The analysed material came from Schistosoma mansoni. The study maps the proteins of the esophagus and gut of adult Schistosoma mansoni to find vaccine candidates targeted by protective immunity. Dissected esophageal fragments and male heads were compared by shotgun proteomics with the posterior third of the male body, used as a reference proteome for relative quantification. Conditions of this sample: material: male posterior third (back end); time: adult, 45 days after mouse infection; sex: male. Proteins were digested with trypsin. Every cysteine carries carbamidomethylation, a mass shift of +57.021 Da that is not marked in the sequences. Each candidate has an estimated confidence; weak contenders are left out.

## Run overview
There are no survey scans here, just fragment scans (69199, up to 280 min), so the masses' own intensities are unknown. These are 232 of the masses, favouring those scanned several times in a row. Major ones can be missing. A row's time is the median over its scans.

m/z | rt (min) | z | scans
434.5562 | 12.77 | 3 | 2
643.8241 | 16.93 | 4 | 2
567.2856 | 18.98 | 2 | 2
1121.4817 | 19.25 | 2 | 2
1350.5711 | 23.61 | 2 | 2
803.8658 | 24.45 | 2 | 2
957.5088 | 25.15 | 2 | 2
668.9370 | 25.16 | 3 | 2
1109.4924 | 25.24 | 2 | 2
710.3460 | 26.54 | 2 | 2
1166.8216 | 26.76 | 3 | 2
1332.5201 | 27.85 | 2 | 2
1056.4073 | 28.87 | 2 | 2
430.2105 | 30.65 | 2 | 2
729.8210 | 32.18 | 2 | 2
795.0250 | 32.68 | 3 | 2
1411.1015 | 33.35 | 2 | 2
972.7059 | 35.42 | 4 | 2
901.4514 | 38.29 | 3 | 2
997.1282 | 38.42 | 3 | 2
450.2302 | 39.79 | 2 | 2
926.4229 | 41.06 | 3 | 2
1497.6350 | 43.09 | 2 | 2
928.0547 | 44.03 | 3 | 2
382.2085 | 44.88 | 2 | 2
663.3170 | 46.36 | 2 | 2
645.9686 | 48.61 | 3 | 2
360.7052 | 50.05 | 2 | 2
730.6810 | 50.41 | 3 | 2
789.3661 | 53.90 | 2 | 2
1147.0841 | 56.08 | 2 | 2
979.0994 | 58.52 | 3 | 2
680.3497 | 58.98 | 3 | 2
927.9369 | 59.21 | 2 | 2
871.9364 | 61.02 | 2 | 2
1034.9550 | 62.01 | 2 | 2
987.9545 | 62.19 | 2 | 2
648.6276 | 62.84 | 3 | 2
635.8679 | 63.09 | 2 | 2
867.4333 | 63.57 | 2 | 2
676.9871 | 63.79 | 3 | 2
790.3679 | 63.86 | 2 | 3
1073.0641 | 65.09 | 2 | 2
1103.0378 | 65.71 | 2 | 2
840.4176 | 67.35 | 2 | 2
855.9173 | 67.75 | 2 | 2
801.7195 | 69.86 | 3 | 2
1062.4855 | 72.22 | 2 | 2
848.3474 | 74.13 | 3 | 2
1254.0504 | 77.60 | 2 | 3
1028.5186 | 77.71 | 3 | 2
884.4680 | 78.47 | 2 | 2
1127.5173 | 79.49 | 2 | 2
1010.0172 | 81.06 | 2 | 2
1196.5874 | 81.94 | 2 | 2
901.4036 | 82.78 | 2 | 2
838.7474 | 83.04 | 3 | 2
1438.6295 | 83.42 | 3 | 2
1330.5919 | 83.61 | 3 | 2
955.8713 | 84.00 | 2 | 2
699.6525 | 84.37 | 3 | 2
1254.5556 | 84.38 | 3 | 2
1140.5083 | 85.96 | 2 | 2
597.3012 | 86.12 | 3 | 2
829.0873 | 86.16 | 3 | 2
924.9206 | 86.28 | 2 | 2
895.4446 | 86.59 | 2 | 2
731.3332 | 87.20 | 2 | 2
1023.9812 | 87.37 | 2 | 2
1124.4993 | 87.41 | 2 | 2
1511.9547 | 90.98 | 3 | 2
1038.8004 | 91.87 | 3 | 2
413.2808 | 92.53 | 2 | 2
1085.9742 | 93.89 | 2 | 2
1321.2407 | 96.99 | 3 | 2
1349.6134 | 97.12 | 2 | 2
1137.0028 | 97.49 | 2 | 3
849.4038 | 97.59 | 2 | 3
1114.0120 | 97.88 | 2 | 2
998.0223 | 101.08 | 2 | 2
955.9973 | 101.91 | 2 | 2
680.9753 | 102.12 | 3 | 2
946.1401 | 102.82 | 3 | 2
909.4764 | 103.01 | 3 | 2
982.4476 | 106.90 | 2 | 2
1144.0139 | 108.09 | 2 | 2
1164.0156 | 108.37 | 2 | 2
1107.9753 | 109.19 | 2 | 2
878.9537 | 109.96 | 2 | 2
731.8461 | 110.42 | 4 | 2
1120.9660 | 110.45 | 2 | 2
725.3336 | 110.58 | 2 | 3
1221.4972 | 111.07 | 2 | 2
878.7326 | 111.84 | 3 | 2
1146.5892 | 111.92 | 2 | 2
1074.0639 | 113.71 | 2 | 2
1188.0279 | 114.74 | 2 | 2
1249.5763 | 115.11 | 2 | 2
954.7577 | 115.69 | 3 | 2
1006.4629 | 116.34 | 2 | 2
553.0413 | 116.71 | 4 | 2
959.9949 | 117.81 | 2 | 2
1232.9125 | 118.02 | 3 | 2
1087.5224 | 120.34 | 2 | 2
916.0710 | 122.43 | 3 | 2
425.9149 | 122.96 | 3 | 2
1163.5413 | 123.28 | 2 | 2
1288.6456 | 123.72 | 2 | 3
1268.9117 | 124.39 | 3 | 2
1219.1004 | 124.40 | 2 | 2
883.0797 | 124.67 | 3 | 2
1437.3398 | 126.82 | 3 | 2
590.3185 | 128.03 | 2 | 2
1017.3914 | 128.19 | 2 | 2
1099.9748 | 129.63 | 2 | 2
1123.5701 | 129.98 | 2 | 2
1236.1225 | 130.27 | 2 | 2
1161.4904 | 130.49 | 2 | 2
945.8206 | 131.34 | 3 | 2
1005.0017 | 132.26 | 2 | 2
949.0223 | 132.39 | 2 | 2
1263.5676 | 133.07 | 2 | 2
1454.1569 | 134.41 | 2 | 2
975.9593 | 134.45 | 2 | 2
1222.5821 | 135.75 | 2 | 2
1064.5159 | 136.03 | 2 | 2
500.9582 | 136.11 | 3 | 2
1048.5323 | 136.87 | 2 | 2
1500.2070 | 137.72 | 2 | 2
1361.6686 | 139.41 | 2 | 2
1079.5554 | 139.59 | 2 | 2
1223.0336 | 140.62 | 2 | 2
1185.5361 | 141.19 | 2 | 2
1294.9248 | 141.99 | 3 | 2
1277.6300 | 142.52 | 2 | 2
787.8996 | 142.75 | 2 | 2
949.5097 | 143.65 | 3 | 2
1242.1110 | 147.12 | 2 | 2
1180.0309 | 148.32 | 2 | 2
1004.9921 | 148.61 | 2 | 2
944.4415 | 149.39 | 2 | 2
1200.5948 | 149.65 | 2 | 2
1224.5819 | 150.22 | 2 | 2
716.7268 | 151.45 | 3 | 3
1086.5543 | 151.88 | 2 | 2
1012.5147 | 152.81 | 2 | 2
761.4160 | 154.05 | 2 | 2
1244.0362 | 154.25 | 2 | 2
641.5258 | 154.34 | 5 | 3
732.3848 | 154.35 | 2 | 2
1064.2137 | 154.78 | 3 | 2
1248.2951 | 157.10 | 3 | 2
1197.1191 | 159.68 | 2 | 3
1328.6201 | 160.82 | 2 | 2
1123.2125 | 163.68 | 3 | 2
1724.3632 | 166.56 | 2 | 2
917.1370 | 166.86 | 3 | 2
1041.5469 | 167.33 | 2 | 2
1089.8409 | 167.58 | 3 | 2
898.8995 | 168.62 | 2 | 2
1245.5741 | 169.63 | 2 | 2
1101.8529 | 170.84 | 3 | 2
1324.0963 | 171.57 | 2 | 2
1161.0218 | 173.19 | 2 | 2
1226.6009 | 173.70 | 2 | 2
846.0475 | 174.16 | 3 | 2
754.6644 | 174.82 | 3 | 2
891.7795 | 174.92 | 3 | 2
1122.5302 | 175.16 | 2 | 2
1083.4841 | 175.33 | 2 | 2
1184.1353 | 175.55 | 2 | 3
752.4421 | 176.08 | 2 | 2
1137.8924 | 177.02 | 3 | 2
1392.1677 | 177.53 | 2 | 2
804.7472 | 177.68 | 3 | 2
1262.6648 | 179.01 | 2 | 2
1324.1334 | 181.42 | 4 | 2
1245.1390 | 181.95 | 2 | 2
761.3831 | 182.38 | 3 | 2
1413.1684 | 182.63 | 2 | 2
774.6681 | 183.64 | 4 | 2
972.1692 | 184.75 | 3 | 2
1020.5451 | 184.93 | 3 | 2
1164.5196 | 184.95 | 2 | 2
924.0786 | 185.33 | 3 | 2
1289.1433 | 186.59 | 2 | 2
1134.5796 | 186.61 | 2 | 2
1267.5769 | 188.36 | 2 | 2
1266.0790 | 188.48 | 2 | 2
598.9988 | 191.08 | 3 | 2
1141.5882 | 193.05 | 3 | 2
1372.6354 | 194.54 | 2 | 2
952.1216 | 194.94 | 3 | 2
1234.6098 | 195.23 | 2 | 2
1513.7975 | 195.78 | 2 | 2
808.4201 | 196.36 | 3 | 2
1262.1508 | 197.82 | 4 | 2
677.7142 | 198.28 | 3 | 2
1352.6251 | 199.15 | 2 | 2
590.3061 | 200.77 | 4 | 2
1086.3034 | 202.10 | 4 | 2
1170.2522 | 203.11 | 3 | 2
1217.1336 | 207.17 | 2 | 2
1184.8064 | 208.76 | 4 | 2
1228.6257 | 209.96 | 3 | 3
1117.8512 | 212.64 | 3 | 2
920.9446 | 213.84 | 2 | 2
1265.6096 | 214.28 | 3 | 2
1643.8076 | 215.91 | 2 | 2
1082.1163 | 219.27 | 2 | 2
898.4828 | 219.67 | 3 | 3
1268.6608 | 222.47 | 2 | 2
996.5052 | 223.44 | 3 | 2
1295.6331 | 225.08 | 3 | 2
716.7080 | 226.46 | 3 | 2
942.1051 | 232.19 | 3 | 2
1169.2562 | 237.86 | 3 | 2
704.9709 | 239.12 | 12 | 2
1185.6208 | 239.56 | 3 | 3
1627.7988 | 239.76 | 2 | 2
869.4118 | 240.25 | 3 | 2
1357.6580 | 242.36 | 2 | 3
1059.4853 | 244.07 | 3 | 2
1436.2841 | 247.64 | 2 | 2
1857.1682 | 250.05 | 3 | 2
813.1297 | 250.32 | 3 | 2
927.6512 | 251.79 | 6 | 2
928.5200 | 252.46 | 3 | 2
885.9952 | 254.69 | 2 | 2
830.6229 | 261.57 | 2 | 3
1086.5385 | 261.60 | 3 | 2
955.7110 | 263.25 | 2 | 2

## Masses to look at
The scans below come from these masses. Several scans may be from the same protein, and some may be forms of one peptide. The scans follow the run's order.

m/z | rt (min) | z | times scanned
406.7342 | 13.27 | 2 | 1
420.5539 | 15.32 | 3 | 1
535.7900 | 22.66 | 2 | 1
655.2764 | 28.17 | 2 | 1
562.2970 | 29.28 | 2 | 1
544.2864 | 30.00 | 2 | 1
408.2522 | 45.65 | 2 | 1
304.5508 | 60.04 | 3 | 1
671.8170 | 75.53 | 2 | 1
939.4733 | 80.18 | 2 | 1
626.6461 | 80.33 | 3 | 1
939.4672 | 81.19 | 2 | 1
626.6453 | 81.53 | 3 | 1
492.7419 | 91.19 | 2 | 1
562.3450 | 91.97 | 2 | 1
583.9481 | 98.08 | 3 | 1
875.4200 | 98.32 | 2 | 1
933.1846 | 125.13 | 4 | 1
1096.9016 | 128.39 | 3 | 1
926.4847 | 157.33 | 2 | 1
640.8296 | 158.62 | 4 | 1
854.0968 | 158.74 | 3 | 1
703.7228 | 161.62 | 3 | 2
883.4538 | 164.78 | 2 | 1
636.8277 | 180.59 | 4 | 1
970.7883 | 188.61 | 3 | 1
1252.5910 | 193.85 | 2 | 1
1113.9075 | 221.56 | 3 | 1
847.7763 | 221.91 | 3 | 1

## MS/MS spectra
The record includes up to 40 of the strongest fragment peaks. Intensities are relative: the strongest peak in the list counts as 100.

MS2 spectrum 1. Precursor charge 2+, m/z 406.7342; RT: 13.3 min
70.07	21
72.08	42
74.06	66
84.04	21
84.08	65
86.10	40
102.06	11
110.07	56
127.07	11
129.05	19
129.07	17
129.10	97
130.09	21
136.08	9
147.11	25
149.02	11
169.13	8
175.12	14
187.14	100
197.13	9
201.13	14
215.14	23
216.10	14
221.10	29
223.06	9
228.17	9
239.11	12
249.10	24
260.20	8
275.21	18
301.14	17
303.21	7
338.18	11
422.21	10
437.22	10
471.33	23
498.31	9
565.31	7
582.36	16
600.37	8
Peptide call: TNVTHLK, very likely, 95%
Annotation:
129.10,y(1)-H2O
74.06,a(1)
84.08,immonium K-NH3
110.07,immonium H
72.08,immonium V
86.10,immonium L/I
147.11,y(1)
130.09,y(1)-NH3
216.10,b(2)
338.18,VTH internal
498.31,y(4)
260.20,y(2)

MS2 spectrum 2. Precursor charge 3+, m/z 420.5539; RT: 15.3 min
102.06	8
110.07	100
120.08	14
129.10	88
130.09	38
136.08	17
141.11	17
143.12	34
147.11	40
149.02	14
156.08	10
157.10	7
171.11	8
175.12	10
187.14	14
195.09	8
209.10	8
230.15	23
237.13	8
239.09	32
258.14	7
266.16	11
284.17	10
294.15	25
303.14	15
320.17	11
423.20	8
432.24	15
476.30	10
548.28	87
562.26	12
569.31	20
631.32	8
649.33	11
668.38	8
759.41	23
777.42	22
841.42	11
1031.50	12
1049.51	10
Peptide call: LPSDHNQLAHK, very likely, 90%
Annotation:
110.07,immonium H
129.10,y(1)-H2O
147.11,y(1)
130.09,y(1)-NH3
1031.50,y(9)-H2O
266.16,y(2)-H2O
1049.51,y(9)
284.17,y(2)

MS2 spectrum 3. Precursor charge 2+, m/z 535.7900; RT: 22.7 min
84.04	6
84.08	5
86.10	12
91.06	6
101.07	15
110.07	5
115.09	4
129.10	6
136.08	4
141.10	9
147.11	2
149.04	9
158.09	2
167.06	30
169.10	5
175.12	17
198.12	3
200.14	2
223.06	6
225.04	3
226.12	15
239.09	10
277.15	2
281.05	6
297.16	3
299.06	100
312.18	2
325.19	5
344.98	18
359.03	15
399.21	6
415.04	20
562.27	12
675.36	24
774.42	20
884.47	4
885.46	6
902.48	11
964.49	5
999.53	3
Peptide call: APQVLYSHR, near certain, 99%
Annotation:
675.36,y(5)
774.42,y(6)
175.12,y(1)
101.07,immonium Q
562.27,y(4)
86.10,immonium L/I
902.48,y(7)
141.10,a(2)
885.46,y(7)-NH3
84.04,immonium Q-NH3
399.21,y(3)
110.07,immonium H
325.19,PQV internal
169.10,b(2)
136.08,immonium Y
884.47,y(7)-H2O
297.16,b(3)
999.53,y(8)
158.09,y(1)-NH3
312.18,y(2)

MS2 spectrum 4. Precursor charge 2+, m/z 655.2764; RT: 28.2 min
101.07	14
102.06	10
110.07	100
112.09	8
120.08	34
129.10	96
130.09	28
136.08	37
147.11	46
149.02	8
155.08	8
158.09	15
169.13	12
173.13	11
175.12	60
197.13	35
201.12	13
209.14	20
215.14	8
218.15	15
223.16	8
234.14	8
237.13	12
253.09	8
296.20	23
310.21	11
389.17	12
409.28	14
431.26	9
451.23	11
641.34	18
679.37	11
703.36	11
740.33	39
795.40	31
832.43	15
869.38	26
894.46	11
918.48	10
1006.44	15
Peptide call: TSDHESFEMAR, very likely, 90%
Annotation:
110.07,immonium H
175.12,y(1)
740.33,y(6)
120.08,immonium F
869.38,y(7)
158.09,y(1)-NH3
1006.44,y(8)
102.06,immonium E
112.09,immonium R-NH3

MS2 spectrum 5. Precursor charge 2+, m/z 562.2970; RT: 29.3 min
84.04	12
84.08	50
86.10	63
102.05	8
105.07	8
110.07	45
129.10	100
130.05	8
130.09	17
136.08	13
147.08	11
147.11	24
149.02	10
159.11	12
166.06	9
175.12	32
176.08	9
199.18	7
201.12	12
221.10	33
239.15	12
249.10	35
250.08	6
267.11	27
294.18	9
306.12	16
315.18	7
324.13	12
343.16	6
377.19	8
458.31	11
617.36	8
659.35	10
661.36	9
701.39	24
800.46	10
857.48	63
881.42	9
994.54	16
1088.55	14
Peptide call: EHGVNEVLAR, near certain, 99%
Annotation:
857.48,y(8)
86.10,immonium L/I
110.07,immonium H
249.10,b(2)-H2O
175.12,y(1)
267.11,b(2)
701.39,y(6)
306.12,b(3)-H2O
994.54,y(9)
84.04,immonium E-H2O
324.13,b(3)
458.31,y(4)
800.46,y(7)
294.18,y(5)++
102.05,a(1)
343.16,VNE internal

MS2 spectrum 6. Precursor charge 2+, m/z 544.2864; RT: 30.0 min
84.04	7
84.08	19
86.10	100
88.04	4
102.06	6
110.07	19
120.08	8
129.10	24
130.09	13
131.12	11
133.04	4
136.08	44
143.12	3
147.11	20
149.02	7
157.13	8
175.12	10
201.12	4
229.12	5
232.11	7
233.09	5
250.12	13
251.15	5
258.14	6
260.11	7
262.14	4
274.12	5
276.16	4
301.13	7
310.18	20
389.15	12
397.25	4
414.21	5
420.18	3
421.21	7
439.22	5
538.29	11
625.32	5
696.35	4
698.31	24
Peptide call: NYLHYHIK, very likely, 90%
Annotation:
86.10,immonium L/I
136.08,immonium Y
129.10,y(1)-H2O
147.11,y(1)
84.08,immonium K-NH3
110.07,immonium H
250.12,a(2)
130.09,y(1)-NH3
301.13,HY internal
260.11,b(2)-H2O
251.15,LH internal
414.21,YLH internal
397.25,y(3)

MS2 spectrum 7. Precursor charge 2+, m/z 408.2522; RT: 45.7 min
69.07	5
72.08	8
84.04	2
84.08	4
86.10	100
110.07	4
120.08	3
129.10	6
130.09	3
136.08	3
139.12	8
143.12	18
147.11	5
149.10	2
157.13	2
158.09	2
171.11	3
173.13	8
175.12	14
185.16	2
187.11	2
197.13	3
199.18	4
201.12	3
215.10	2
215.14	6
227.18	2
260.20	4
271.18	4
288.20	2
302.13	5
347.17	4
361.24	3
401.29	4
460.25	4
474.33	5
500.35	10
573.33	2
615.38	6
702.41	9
Peptide call: ISDVIIR, very likely, 95%
Annotation:
86.10,immonium L/I
175.12,y(1)
500.35,y(4)
702.41,y(6)
173.13,a(2)
72.08,immonium V
615.38,y(5)
302.13,SDV internal
199.18,II-CO internal
271.18,y(2)-NH3
401.29,y(3)
201.12,b(2)
158.09,y(1)-NH3
288.20,y(2)
187.11,DV-CO internal
227.18,II internal
215.10,DV internal

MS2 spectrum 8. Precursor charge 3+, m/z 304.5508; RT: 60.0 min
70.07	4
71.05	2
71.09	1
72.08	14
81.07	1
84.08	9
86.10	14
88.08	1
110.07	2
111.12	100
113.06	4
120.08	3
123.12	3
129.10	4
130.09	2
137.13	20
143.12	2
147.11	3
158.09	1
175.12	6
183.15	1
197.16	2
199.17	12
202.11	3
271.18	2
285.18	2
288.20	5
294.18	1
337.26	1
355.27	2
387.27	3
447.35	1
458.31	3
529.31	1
Peptide call: KLLVAVLR, near certain, 99%
Annotation:
86.10,immonium L/I
72.08,immonium V
84.08,immonium K-NH3
175.12,y(1)
288.20,y(2)
387.27,y(3)
458.31,y(4)
271.18,y(2)-NH3
355.27,b(3)
337.26,b(3)-H2O
158.09,y(1)-NH3

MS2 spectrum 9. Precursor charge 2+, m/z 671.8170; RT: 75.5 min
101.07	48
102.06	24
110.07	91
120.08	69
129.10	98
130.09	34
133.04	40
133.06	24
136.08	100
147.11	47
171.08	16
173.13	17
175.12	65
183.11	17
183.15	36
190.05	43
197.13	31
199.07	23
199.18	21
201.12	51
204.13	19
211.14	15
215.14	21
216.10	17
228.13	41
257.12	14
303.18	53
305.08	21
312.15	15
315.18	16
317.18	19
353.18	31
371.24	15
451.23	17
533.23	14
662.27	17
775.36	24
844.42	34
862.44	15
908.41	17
Peptide call: HEDIECELLGK, toss-up, 60%; or something unlisted, toss-up, 40%
Annotation:
129.10,y(1)-H2O
110.07,immonium H
147.11,y(1)
133.04,immonium C(cam)
130.09,y(1)-NH3
102.06,immonium E
204.13,y(2)

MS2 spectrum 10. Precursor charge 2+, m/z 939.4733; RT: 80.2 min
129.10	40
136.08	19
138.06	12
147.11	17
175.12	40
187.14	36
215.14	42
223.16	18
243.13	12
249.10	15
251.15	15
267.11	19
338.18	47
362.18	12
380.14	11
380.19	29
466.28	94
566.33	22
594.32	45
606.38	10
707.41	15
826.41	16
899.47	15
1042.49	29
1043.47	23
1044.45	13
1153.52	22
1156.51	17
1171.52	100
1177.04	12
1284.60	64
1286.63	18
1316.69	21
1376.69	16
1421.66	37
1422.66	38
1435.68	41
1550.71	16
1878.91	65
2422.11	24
Peptide call: TLLEHIESETSGDYRK, very likely, 90%
Annotation:
1171.52,y(10)
466.28,y(3)
1284.60,y(11)
594.32,b(5)
215.14,b(2)
129.10,y(1)-H2O
1422.66,y(12) M+1
1421.66,y(12)
187.14,a(2)
1042.49,y(9)
380.19,LEH internal
1153.52,y(10)-H2O
566.33,a(5)
267.11,EH internal
136.08,immonium Y
223.16,HI-CO internal
147.11,y(1)
826.41,y(7)
1550.71,y(13)
707.41,b(6)
251.15,HI internal
249.10,EH-H2O internal
243.13,LE internal
362.18,LEH-H2O internal

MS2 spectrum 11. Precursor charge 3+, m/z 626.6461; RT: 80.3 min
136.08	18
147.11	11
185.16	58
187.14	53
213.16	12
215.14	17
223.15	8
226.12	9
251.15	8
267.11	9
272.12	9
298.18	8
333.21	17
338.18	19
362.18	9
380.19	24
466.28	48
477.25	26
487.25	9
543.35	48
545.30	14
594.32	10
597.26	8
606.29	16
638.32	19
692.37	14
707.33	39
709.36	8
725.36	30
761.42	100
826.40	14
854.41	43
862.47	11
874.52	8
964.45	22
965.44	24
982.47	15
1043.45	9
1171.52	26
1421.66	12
Same neutral mass as scan 10, in a different charge state and at about the same time. Shared peaks include scan 10's b(2), b(5), y(1), y(3), y(7), y(10) and y(12).
Peptide call: TLLEHIESETSGDYRK, near certain, 99%
Annotation:
187.14,a(2)
466.28,y(3)
725.36,y(6)
1171.52,y(10)
380.19,LEH internal
638.32,y(5)
136.08,immonium Y
215.14,b(2)
826.40,y(7)
1421.66,y(12)
147.11,y(1)
594.32,b(5)
362.18,LEH-H2O internal
Likely also present: DGVQFTEGCIK (2+), giving b(3) 272.12, y(4) 477.25, y(5) 606.29, y(6) 707.33, y(7) 854.41, y(8) 982.47

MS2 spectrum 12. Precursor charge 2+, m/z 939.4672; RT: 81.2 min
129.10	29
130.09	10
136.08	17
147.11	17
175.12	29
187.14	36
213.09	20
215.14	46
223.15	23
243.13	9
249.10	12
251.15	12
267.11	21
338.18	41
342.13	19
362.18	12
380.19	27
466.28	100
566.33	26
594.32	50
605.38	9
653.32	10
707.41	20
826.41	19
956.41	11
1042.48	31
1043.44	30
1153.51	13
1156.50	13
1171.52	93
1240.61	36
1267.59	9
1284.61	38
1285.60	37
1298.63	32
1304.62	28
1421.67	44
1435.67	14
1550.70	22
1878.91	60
Same neutral mass as scan 11, in a different charge state. The peaks in common include scan 11's b(2), b(5), y(1), y(3), y(7), y(10) and y(12).
Peptide call: TLLEHIESETSGDYRK, near certain, 99%
Annotation:
466.28,y(3)
1171.52,y(10)
594.32,b(5)
215.14,b(2)
1421.67,y(12)
1284.61,y(11)
187.14,a(2)
1240.61,b(11)
1042.48,y(9)
129.10,y(1)-H2O
380.19,LEH internal
566.33,a(5)
223.15,HI-CO internal
1550.70,y(13)
267.11,EH internal
707.41,b(6)
826.41,y(7)
136.08,immonium Y
147.11,y(1)
1153.51,y(10)-H2O
362.18,LEH-H2O internal
251.15,HI internal
249.10,EH-H2O internal
130.09,y(1)-NH3
1267.59,y(11)-NH3
243.13,LE internal

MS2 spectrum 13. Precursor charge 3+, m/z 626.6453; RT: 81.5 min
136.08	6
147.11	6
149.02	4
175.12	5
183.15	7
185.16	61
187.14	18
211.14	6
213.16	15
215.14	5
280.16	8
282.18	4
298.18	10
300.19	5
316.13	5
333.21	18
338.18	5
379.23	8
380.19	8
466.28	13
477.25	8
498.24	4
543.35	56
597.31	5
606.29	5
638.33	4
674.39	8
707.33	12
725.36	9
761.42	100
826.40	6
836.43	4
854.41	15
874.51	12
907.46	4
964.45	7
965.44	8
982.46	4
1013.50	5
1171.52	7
Same precursor as scan 11. The peaks in common include that scan's b(2), y(1), y(3), y(5), y(6), y(7) and y(10).
Peptide call: TLLEHIESETSGDYRK, very likely, 90%
Annotation:
187.14,a(2)
466.28,y(3)
725.36,y(6)
1171.52,y(10)
147.11,y(1)
136.08,immonium Y
826.40,y(7)
215.14,b(2)
638.33,y(5)

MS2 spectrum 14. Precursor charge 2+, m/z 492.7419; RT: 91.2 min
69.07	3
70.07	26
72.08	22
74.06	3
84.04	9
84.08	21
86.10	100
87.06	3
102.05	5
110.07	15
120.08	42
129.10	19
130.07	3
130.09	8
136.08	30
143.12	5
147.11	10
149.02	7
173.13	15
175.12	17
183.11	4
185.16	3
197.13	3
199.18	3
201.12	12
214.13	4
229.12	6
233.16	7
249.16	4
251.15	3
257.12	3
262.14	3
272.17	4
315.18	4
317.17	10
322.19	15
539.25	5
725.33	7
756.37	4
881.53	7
Peptide call: IDATFDFR, very likely, 90%
Annotation:
86.10,immonium L/I
120.08,immonium F
175.12,y(1)
322.19,y(2)
201.12,a(2)
229.12,b(2)
756.37,y(6)
74.06,immonium T

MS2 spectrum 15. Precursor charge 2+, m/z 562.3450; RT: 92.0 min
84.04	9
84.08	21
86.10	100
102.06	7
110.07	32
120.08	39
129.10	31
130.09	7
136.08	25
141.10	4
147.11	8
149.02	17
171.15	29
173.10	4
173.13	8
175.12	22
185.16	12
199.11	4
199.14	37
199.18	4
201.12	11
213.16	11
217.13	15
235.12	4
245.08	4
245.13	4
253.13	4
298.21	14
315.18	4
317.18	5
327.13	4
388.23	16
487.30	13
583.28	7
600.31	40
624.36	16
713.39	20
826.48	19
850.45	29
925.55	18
Peptide call: VVVILPDNVR, near certain, 99%
Annotation:
86.10,immonium L/I
600.31,y(5)
199.14,b(2)
171.15,a(2)
175.12,y(1)
713.39,y(6)
826.48,y(7)
925.55,y(8)
388.23,y(3)
298.21,b(3)
185.16,VI-CO internal
213.16,VI internal
583.28,y(5)-NH3
327.13,PDN internal

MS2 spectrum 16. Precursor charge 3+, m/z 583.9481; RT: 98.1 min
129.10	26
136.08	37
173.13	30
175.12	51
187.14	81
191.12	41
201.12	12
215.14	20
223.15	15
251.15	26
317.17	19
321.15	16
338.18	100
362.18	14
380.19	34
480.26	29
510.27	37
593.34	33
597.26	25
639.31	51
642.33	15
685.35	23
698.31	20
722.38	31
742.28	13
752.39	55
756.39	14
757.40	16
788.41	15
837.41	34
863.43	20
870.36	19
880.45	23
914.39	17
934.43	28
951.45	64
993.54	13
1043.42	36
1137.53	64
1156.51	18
Against scan 13, the neutral mass is about 128.09 Da lighter. Shared peaks include that scan's b(2). Moved by the same mass: that scan's y(3) to 338.18 (y(2) here), y(6) to 597.26 (y(5) here), y(7) to 698.31 (y(6) here), y(10) to 1043.42 (y(9) here).
Peptide call: TLLEHIESETSGDYR, near certain, 99%
Annotation:
338.18,y(2)
187.14,a(2)
175.12,y(1)
136.08,immonium Y
1043.42,y(9)
380.19,LEH internal
597.26,y(5)
215.14,b(2)
698.31,y(6)
1156.51,y(10)
914.39,y(8)
321.15,y(2)-NH3
362.18,LEH-H2O internal
Likely also present: AKEENIALQLEATYR (3+), giving y(5) 639.31, b(6) 685.35, y(6) 752.39, b(7) 756.39, y(7) 880.45, y(8) 993.54

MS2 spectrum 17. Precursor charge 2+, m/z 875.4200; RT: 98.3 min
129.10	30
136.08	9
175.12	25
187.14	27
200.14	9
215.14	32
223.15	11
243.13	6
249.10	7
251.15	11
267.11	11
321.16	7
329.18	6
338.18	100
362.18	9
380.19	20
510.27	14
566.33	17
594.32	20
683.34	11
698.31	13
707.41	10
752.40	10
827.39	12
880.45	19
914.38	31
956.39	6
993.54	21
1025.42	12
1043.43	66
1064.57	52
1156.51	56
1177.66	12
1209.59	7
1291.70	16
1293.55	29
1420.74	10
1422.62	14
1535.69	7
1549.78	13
Same neutral mass as scan 16, in a different charge state and at about the same time. The peaks in common include that scan's b(2), y(1), y(2), y(6), y(8), y(9) and y(10).
Peptide call: TLLEHIESETSGDYR, near certain, 99%
Annotation:
338.18,y(2)
1043.43,y(9)
1156.51,y(10)
215.14,b(2)
914.38,y(8)
187.14,a(2)
175.12,y(1)
594.32,b(5)
380.19,LEH internal
566.33,a(5)
1422.62,y(12)
698.31,y(6)
1025.42,y(9)-H2O
223.15,HI-CO internal
267.11,EH internal
251.15,HI internal
707.41,b(6)
136.08,immonium Y
362.18,LEH-H2O internal
321.16,y(2)-NH3
1535.69,y(13)
249.10,EH-H2O internal
243.13,LE internal

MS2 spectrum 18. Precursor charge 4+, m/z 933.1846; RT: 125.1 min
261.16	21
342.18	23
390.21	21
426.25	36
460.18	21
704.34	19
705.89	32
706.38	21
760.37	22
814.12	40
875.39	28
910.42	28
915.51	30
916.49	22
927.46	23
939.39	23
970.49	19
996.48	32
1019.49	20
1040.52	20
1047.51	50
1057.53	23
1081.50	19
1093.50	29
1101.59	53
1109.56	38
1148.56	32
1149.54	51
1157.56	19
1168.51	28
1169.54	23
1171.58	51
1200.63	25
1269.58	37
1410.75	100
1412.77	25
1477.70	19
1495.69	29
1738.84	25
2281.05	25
Peptide call: LTEAFEHVLCGHTIESTEENLM[Oxidation]NSEQSSIHAAK selected as M+1, toss-up, 55%; or something unlisted, toss-up, 45%
Annotation:
1171.58,y(11)
1149.54,b(20)++
426.25,y(4)
1495.69,b(13)
2281.05,b(20)-NH3
927.46,b(8)
1057.53,y(10)
1040.52,y(10)-NH3
1477.70,b(13)-H2O
970.49,y(9)

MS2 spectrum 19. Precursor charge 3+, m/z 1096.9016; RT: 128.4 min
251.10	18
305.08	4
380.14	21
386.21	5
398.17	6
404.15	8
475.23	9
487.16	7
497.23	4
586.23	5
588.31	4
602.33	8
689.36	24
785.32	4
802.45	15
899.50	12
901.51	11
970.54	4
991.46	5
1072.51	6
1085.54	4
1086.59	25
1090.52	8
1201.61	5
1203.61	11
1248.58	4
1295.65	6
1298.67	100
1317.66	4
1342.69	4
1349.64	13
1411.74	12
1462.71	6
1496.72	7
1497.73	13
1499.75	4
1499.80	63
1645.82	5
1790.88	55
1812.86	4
Peptide call: AHIEHSTNTVINTNITTVSGEVAPISPLMNK, very likely, 90%
Annotation:
1298.67,y(25)-H2O++
689.36,y(6)
802.45,y(7)
899.50,y(8)
1203.61,b(11)
602.33,y(5)
1090.52,b(10)
1072.51,b(10)-H2O
1645.82,b(15)
991.46,b(9)
1317.66,b(12)
1342.69,y(13)
970.54,y(9)

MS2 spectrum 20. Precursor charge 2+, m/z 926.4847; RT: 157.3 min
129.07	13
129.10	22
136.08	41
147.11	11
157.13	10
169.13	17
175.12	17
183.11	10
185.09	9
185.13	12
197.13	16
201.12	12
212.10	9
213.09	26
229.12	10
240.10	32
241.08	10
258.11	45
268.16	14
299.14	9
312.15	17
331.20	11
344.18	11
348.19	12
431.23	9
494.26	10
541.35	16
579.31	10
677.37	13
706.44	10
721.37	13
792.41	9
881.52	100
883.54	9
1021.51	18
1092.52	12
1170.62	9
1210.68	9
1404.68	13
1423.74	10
Peptide call: AIYYMTLDPSGVPVGLR, very likely, 90%
Annotation:
881.52,y(9)
136.08,immonium Y
175.12,y(1)
541.35,y(5)
348.19,b(3)
185.13,b(2)
157.13,a(2)
1210.68,y(12)

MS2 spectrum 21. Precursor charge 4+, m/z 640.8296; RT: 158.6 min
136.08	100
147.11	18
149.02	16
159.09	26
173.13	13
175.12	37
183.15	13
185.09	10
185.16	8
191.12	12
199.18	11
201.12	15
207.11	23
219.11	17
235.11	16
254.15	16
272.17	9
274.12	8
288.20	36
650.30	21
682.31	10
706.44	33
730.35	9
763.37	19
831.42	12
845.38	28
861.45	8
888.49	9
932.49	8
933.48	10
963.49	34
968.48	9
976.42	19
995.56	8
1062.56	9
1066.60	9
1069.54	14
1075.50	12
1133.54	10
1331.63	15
Peptide call: YAIDRPSLIAEWLHDSM[Oxidation]AGLGTK, toss-up, 60%; or something unlisted, toss-up, 40%
Annotation:
136.08,immonium Y
159.09,immonium W
207.11,a(2)
763.37,y(8)-NH3
147.11,y(1)
235.11,b(2)
201.12,y(4)-NH3++
1331.63,y(12)
831.42,y(9)-CH4SO
968.48,y(10)-CH4SO

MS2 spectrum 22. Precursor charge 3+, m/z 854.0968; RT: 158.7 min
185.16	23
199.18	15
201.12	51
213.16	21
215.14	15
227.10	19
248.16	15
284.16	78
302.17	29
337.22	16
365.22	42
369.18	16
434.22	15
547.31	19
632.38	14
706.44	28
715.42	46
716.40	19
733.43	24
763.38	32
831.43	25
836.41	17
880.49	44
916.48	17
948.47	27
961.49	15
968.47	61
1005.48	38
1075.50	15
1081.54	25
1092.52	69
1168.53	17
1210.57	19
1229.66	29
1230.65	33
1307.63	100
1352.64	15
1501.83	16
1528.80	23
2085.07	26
Peptide call: YAIDRPSLIAEWLHDSM[Oxidation]AGLGTK, toss-up, 60%; or something unlisted, toss-up, 40%
Annotation:
201.12,y(4)-NH3++
1230.65,b(11) M+1
763.38,y(8)-NH3
1229.66,b(11)
831.43,y(9)-CH4SO
1528.80,b(13)
916.48,b(8)
248.16,y(2)

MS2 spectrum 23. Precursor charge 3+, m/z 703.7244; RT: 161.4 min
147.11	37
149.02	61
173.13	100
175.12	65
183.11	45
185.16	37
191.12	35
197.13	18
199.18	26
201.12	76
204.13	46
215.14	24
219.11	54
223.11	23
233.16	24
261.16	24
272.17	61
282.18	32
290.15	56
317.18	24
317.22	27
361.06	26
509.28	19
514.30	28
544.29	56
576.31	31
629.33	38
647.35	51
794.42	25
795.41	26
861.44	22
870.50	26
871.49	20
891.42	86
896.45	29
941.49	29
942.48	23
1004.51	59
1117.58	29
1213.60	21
Peptide call: VTVIFSTTFKDPDDLLIGK, very likely, 90%
Annotation:
173.13,a(2)
201.12,b(2)
204.13,y(2)
183.11,b(2)-H2O
147.11,y(1)
282.18,b(3)-H2O
317.22,y(3)
870.50,y(8)

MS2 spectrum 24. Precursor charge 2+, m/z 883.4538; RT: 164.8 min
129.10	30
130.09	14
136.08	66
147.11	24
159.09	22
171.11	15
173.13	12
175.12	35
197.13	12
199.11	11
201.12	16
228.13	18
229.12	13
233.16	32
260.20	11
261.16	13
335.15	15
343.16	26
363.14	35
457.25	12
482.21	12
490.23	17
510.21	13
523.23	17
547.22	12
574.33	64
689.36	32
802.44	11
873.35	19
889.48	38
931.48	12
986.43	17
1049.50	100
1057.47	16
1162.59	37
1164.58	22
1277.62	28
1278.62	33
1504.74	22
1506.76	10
Peptide call: LFGGLDICSIDALQSR selected as M+1, very likely, 90%
Annotation:
1049.50,y(9)
574.33,y(5)
889.48,y(8)
1162.59,y(10)
175.12,y(1)
1278.62,y(11) M+1
233.16,a(2)
689.36,y(6)
1277.62,y(11)
343.16,GGLD internal
1504.74,y(14)
228.13,GGL internal
201.12,SI internal
171.11,GL internal
261.16,b(2)
229.12,LD internal
173.13,SI-CO internal
802.44,y(7)

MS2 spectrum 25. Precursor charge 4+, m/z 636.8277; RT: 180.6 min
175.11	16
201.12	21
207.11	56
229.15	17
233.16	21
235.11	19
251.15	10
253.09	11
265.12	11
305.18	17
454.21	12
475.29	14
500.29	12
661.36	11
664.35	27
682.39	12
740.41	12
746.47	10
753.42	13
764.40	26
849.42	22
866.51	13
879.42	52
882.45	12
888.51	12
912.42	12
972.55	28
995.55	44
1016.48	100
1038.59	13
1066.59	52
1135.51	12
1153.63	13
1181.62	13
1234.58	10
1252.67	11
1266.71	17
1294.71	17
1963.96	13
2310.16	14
Peptide call: YAIDRPSLIAEWLHDSMAGLGTK, very likely, 90%
Annotation:
1016.48,y(10)
207.11,a(2)
879.42,y(9)
764.40,y(8)
201.12,y(4)-NH3++
235.11,b(2)
305.18,y(3)
475.29,y(5)
253.09,HD internal
251.15,LH internal

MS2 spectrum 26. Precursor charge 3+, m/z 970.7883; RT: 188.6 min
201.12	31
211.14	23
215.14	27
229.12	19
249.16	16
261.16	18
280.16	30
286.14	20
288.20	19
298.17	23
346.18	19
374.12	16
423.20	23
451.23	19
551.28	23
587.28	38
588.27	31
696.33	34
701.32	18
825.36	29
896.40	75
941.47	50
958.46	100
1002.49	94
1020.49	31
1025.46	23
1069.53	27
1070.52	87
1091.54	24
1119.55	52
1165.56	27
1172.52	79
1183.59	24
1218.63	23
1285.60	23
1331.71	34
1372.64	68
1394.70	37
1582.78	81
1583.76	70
Peptide call: YDKIDYTVADFDSIVYTISNPNNDK, very likely, 90%
Annotation:
1002.49,y(9)
587.28,y(5)
1165.56,y(10)
1069.53,b(9)
451.23,y(8)++
701.32,y(6)

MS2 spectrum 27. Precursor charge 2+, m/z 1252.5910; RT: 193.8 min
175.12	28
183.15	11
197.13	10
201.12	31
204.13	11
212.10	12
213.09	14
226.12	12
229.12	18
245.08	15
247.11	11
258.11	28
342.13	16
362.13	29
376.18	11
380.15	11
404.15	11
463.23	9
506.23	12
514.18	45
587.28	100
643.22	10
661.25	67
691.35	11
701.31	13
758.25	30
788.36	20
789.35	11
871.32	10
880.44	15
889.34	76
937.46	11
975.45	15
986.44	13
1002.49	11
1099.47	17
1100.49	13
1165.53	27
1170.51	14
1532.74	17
Compared with scan 26, this peptide measures about 406.18 Da lighter. The peaks in common include scan 26's y(5), y(6) and y(9).
Peptide call: IDYTVADFDSIVYTISNPNNDK, very likely, 90%
Annotation:
587.28,y(5)
201.12,a(2)
1165.53,y(10)
788.36,y(7)
229.12,b(2)
701.31,y(6)
1002.49,y(9)
376.18,y(3)

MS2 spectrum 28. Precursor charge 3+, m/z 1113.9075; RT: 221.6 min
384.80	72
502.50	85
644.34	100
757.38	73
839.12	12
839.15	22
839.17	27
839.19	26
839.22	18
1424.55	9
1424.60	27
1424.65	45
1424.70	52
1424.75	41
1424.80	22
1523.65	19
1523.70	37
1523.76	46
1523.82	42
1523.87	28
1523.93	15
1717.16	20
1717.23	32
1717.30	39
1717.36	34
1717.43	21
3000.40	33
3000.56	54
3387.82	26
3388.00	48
Peptide call: not identified

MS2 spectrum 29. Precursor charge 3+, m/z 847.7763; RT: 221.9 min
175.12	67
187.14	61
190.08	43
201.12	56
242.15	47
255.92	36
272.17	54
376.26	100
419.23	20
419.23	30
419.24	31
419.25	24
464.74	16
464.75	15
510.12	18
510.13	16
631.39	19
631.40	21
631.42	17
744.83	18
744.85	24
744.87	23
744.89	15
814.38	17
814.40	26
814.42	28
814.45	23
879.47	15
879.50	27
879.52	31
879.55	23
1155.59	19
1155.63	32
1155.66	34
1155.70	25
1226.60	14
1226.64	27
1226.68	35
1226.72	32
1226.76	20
Peptide call: ELQGTDAVISDSVAYITFVLFPR, very likely, 90%
Annotation:
175.12,y(1)
272.17,y(2)
1226.68,y(10)
1155.66,y(9)
419.24,y(3)
879.52,y(7)
814.40,b(8)
631.39,y(5)

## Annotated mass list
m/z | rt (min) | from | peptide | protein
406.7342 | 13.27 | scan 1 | TNVTHLK | Twik family of potassium channels-related (A0A5K4EC53)
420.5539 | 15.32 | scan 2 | LPSDHNQLAHK | Arp2/3 complex 34 kDa subunit (G4VMP1)
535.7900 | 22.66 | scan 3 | APQVLYSHR | Arp2/3 complex 34 kDa subunit (G4VMP1)
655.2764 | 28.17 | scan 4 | TSDHESFEMAR | cystathionine beta-synthase (G4LXX5)
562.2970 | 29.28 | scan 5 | EHGVNEVLAR | Arp2/3 complex 34 kDa subunit (G4VMP1)
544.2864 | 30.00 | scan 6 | NYLHYHIK | Arp2/3 complex 34 kDa subunit (G4VMP1)
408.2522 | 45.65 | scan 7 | ISDVIIR | Twik family of potassium channels-related (A0A5K4EC53)
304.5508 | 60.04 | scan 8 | KLLVAVLR | Smp_074150
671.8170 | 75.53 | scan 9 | HEDIECELLGK (uncertain) | cystathionine beta-synthase (G4LXX5), if the peptide is right
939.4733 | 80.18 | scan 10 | TLLEHIESETSGDYRK | Smp_074150
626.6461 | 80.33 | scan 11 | TLLEHIESETSGDYRK | Smp_074150
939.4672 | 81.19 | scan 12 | TLLEHIESETSGDYRK | Smp_074150
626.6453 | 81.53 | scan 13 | TLLEHIESETSGDYRK | Smp_074150
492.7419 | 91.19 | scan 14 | IDATFDFR | Twik family of potassium channels-related (A0A5K4EC53)
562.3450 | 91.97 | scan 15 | VVVILPDNVR | cystathionine beta-synthase (G4LXX5)
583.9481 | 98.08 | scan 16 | TLLEHIESETSGDYR | Smp_074150
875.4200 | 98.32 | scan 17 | TLLEHIESETSGDYR | Smp_074150
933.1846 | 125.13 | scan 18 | LTEAFEHVLCGHTIESTEENLM[Oxidation]NSEQSSIHAAK selected as M+1 (uncertain) | Twik family of potassium channels-related (A0A5K4EC53), if the peptide is right
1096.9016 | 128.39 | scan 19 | AHIEHSTNTVINTNITTVSGEVAPISPLMNK | Arp2/3 complex 34 kDa subunit (G4VMP1)
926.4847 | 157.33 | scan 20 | AIYYMTLDPSGVPVGLR | Twik family of potassium channels-related (A0A5K4EC53)
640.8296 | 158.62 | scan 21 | YAIDRPSLIAEWLHDSM[Oxidation]AGLGTK (uncertain) | Smp_074150, if the peptide is right
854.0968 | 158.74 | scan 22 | YAIDRPSLIAEWLHDSM[Oxidation]AGLGTK (uncertain) | Smp_074150, if the peptide is right
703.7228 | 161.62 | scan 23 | VTVIFSTTFKDPDDLLIGK | Arp2/3 complex 34 kDa subunit (G4VMP1)
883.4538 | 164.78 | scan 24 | LFGGLDICSIDALQSR selected as M+1 | -
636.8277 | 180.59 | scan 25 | YAIDRPSLIAEWLHDSMAGLGTK | Smp_074150
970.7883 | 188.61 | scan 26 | YDKIDYTVADFDSIVYTISNPNNDK | Arp2/3 complex 34 kDa subunit (G4VMP1)
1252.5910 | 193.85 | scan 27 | IDYTVADFDSIVYTISNPNNDK | Arp2/3 complex 34 kDa subunit (G4VMP1)
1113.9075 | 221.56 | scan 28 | unknown | -
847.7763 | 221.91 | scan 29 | ELQGTDAVISDSVAYITFVLFPR | Arp2/3 complex 34 kDa subunit (G4VMP1)

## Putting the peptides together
- Scans 1, 7, 14 and 20: 4 peptides of Twik family of potassium channels-related (A0A5K4EC53). These scans cover residues 150-156, 160-176, 182-189 and 308-314 of its 316 residues. Scan 18 may belong here too.
- Scans 2, 3, 5, 6, 19, 23, 26, 27 and 29: 9 peptides of Arp2/3 complex 34 kDa subunit (G4VMP1). These scans cover residues 28-52, 69-78, 102-112, 163-181, 197-205, 210-232, 252-259 and 283-313 of its 329 residues.
- Scans 4 and 15: 2 peptides of cystathionine beta-synthase (G4LXX5). These scans cover residues 291-301 and 337-346 of its 504 residues. Scan 9 may belong here too.
- Scans 8, 10, 11, 12, 13, 16, 17 and 25: 4 peptides of Annexin B22 (Smp_074150, C4QH88). These scans cover residues 261-306 of its 365 residues. Scans 21 and 22 may belong here too.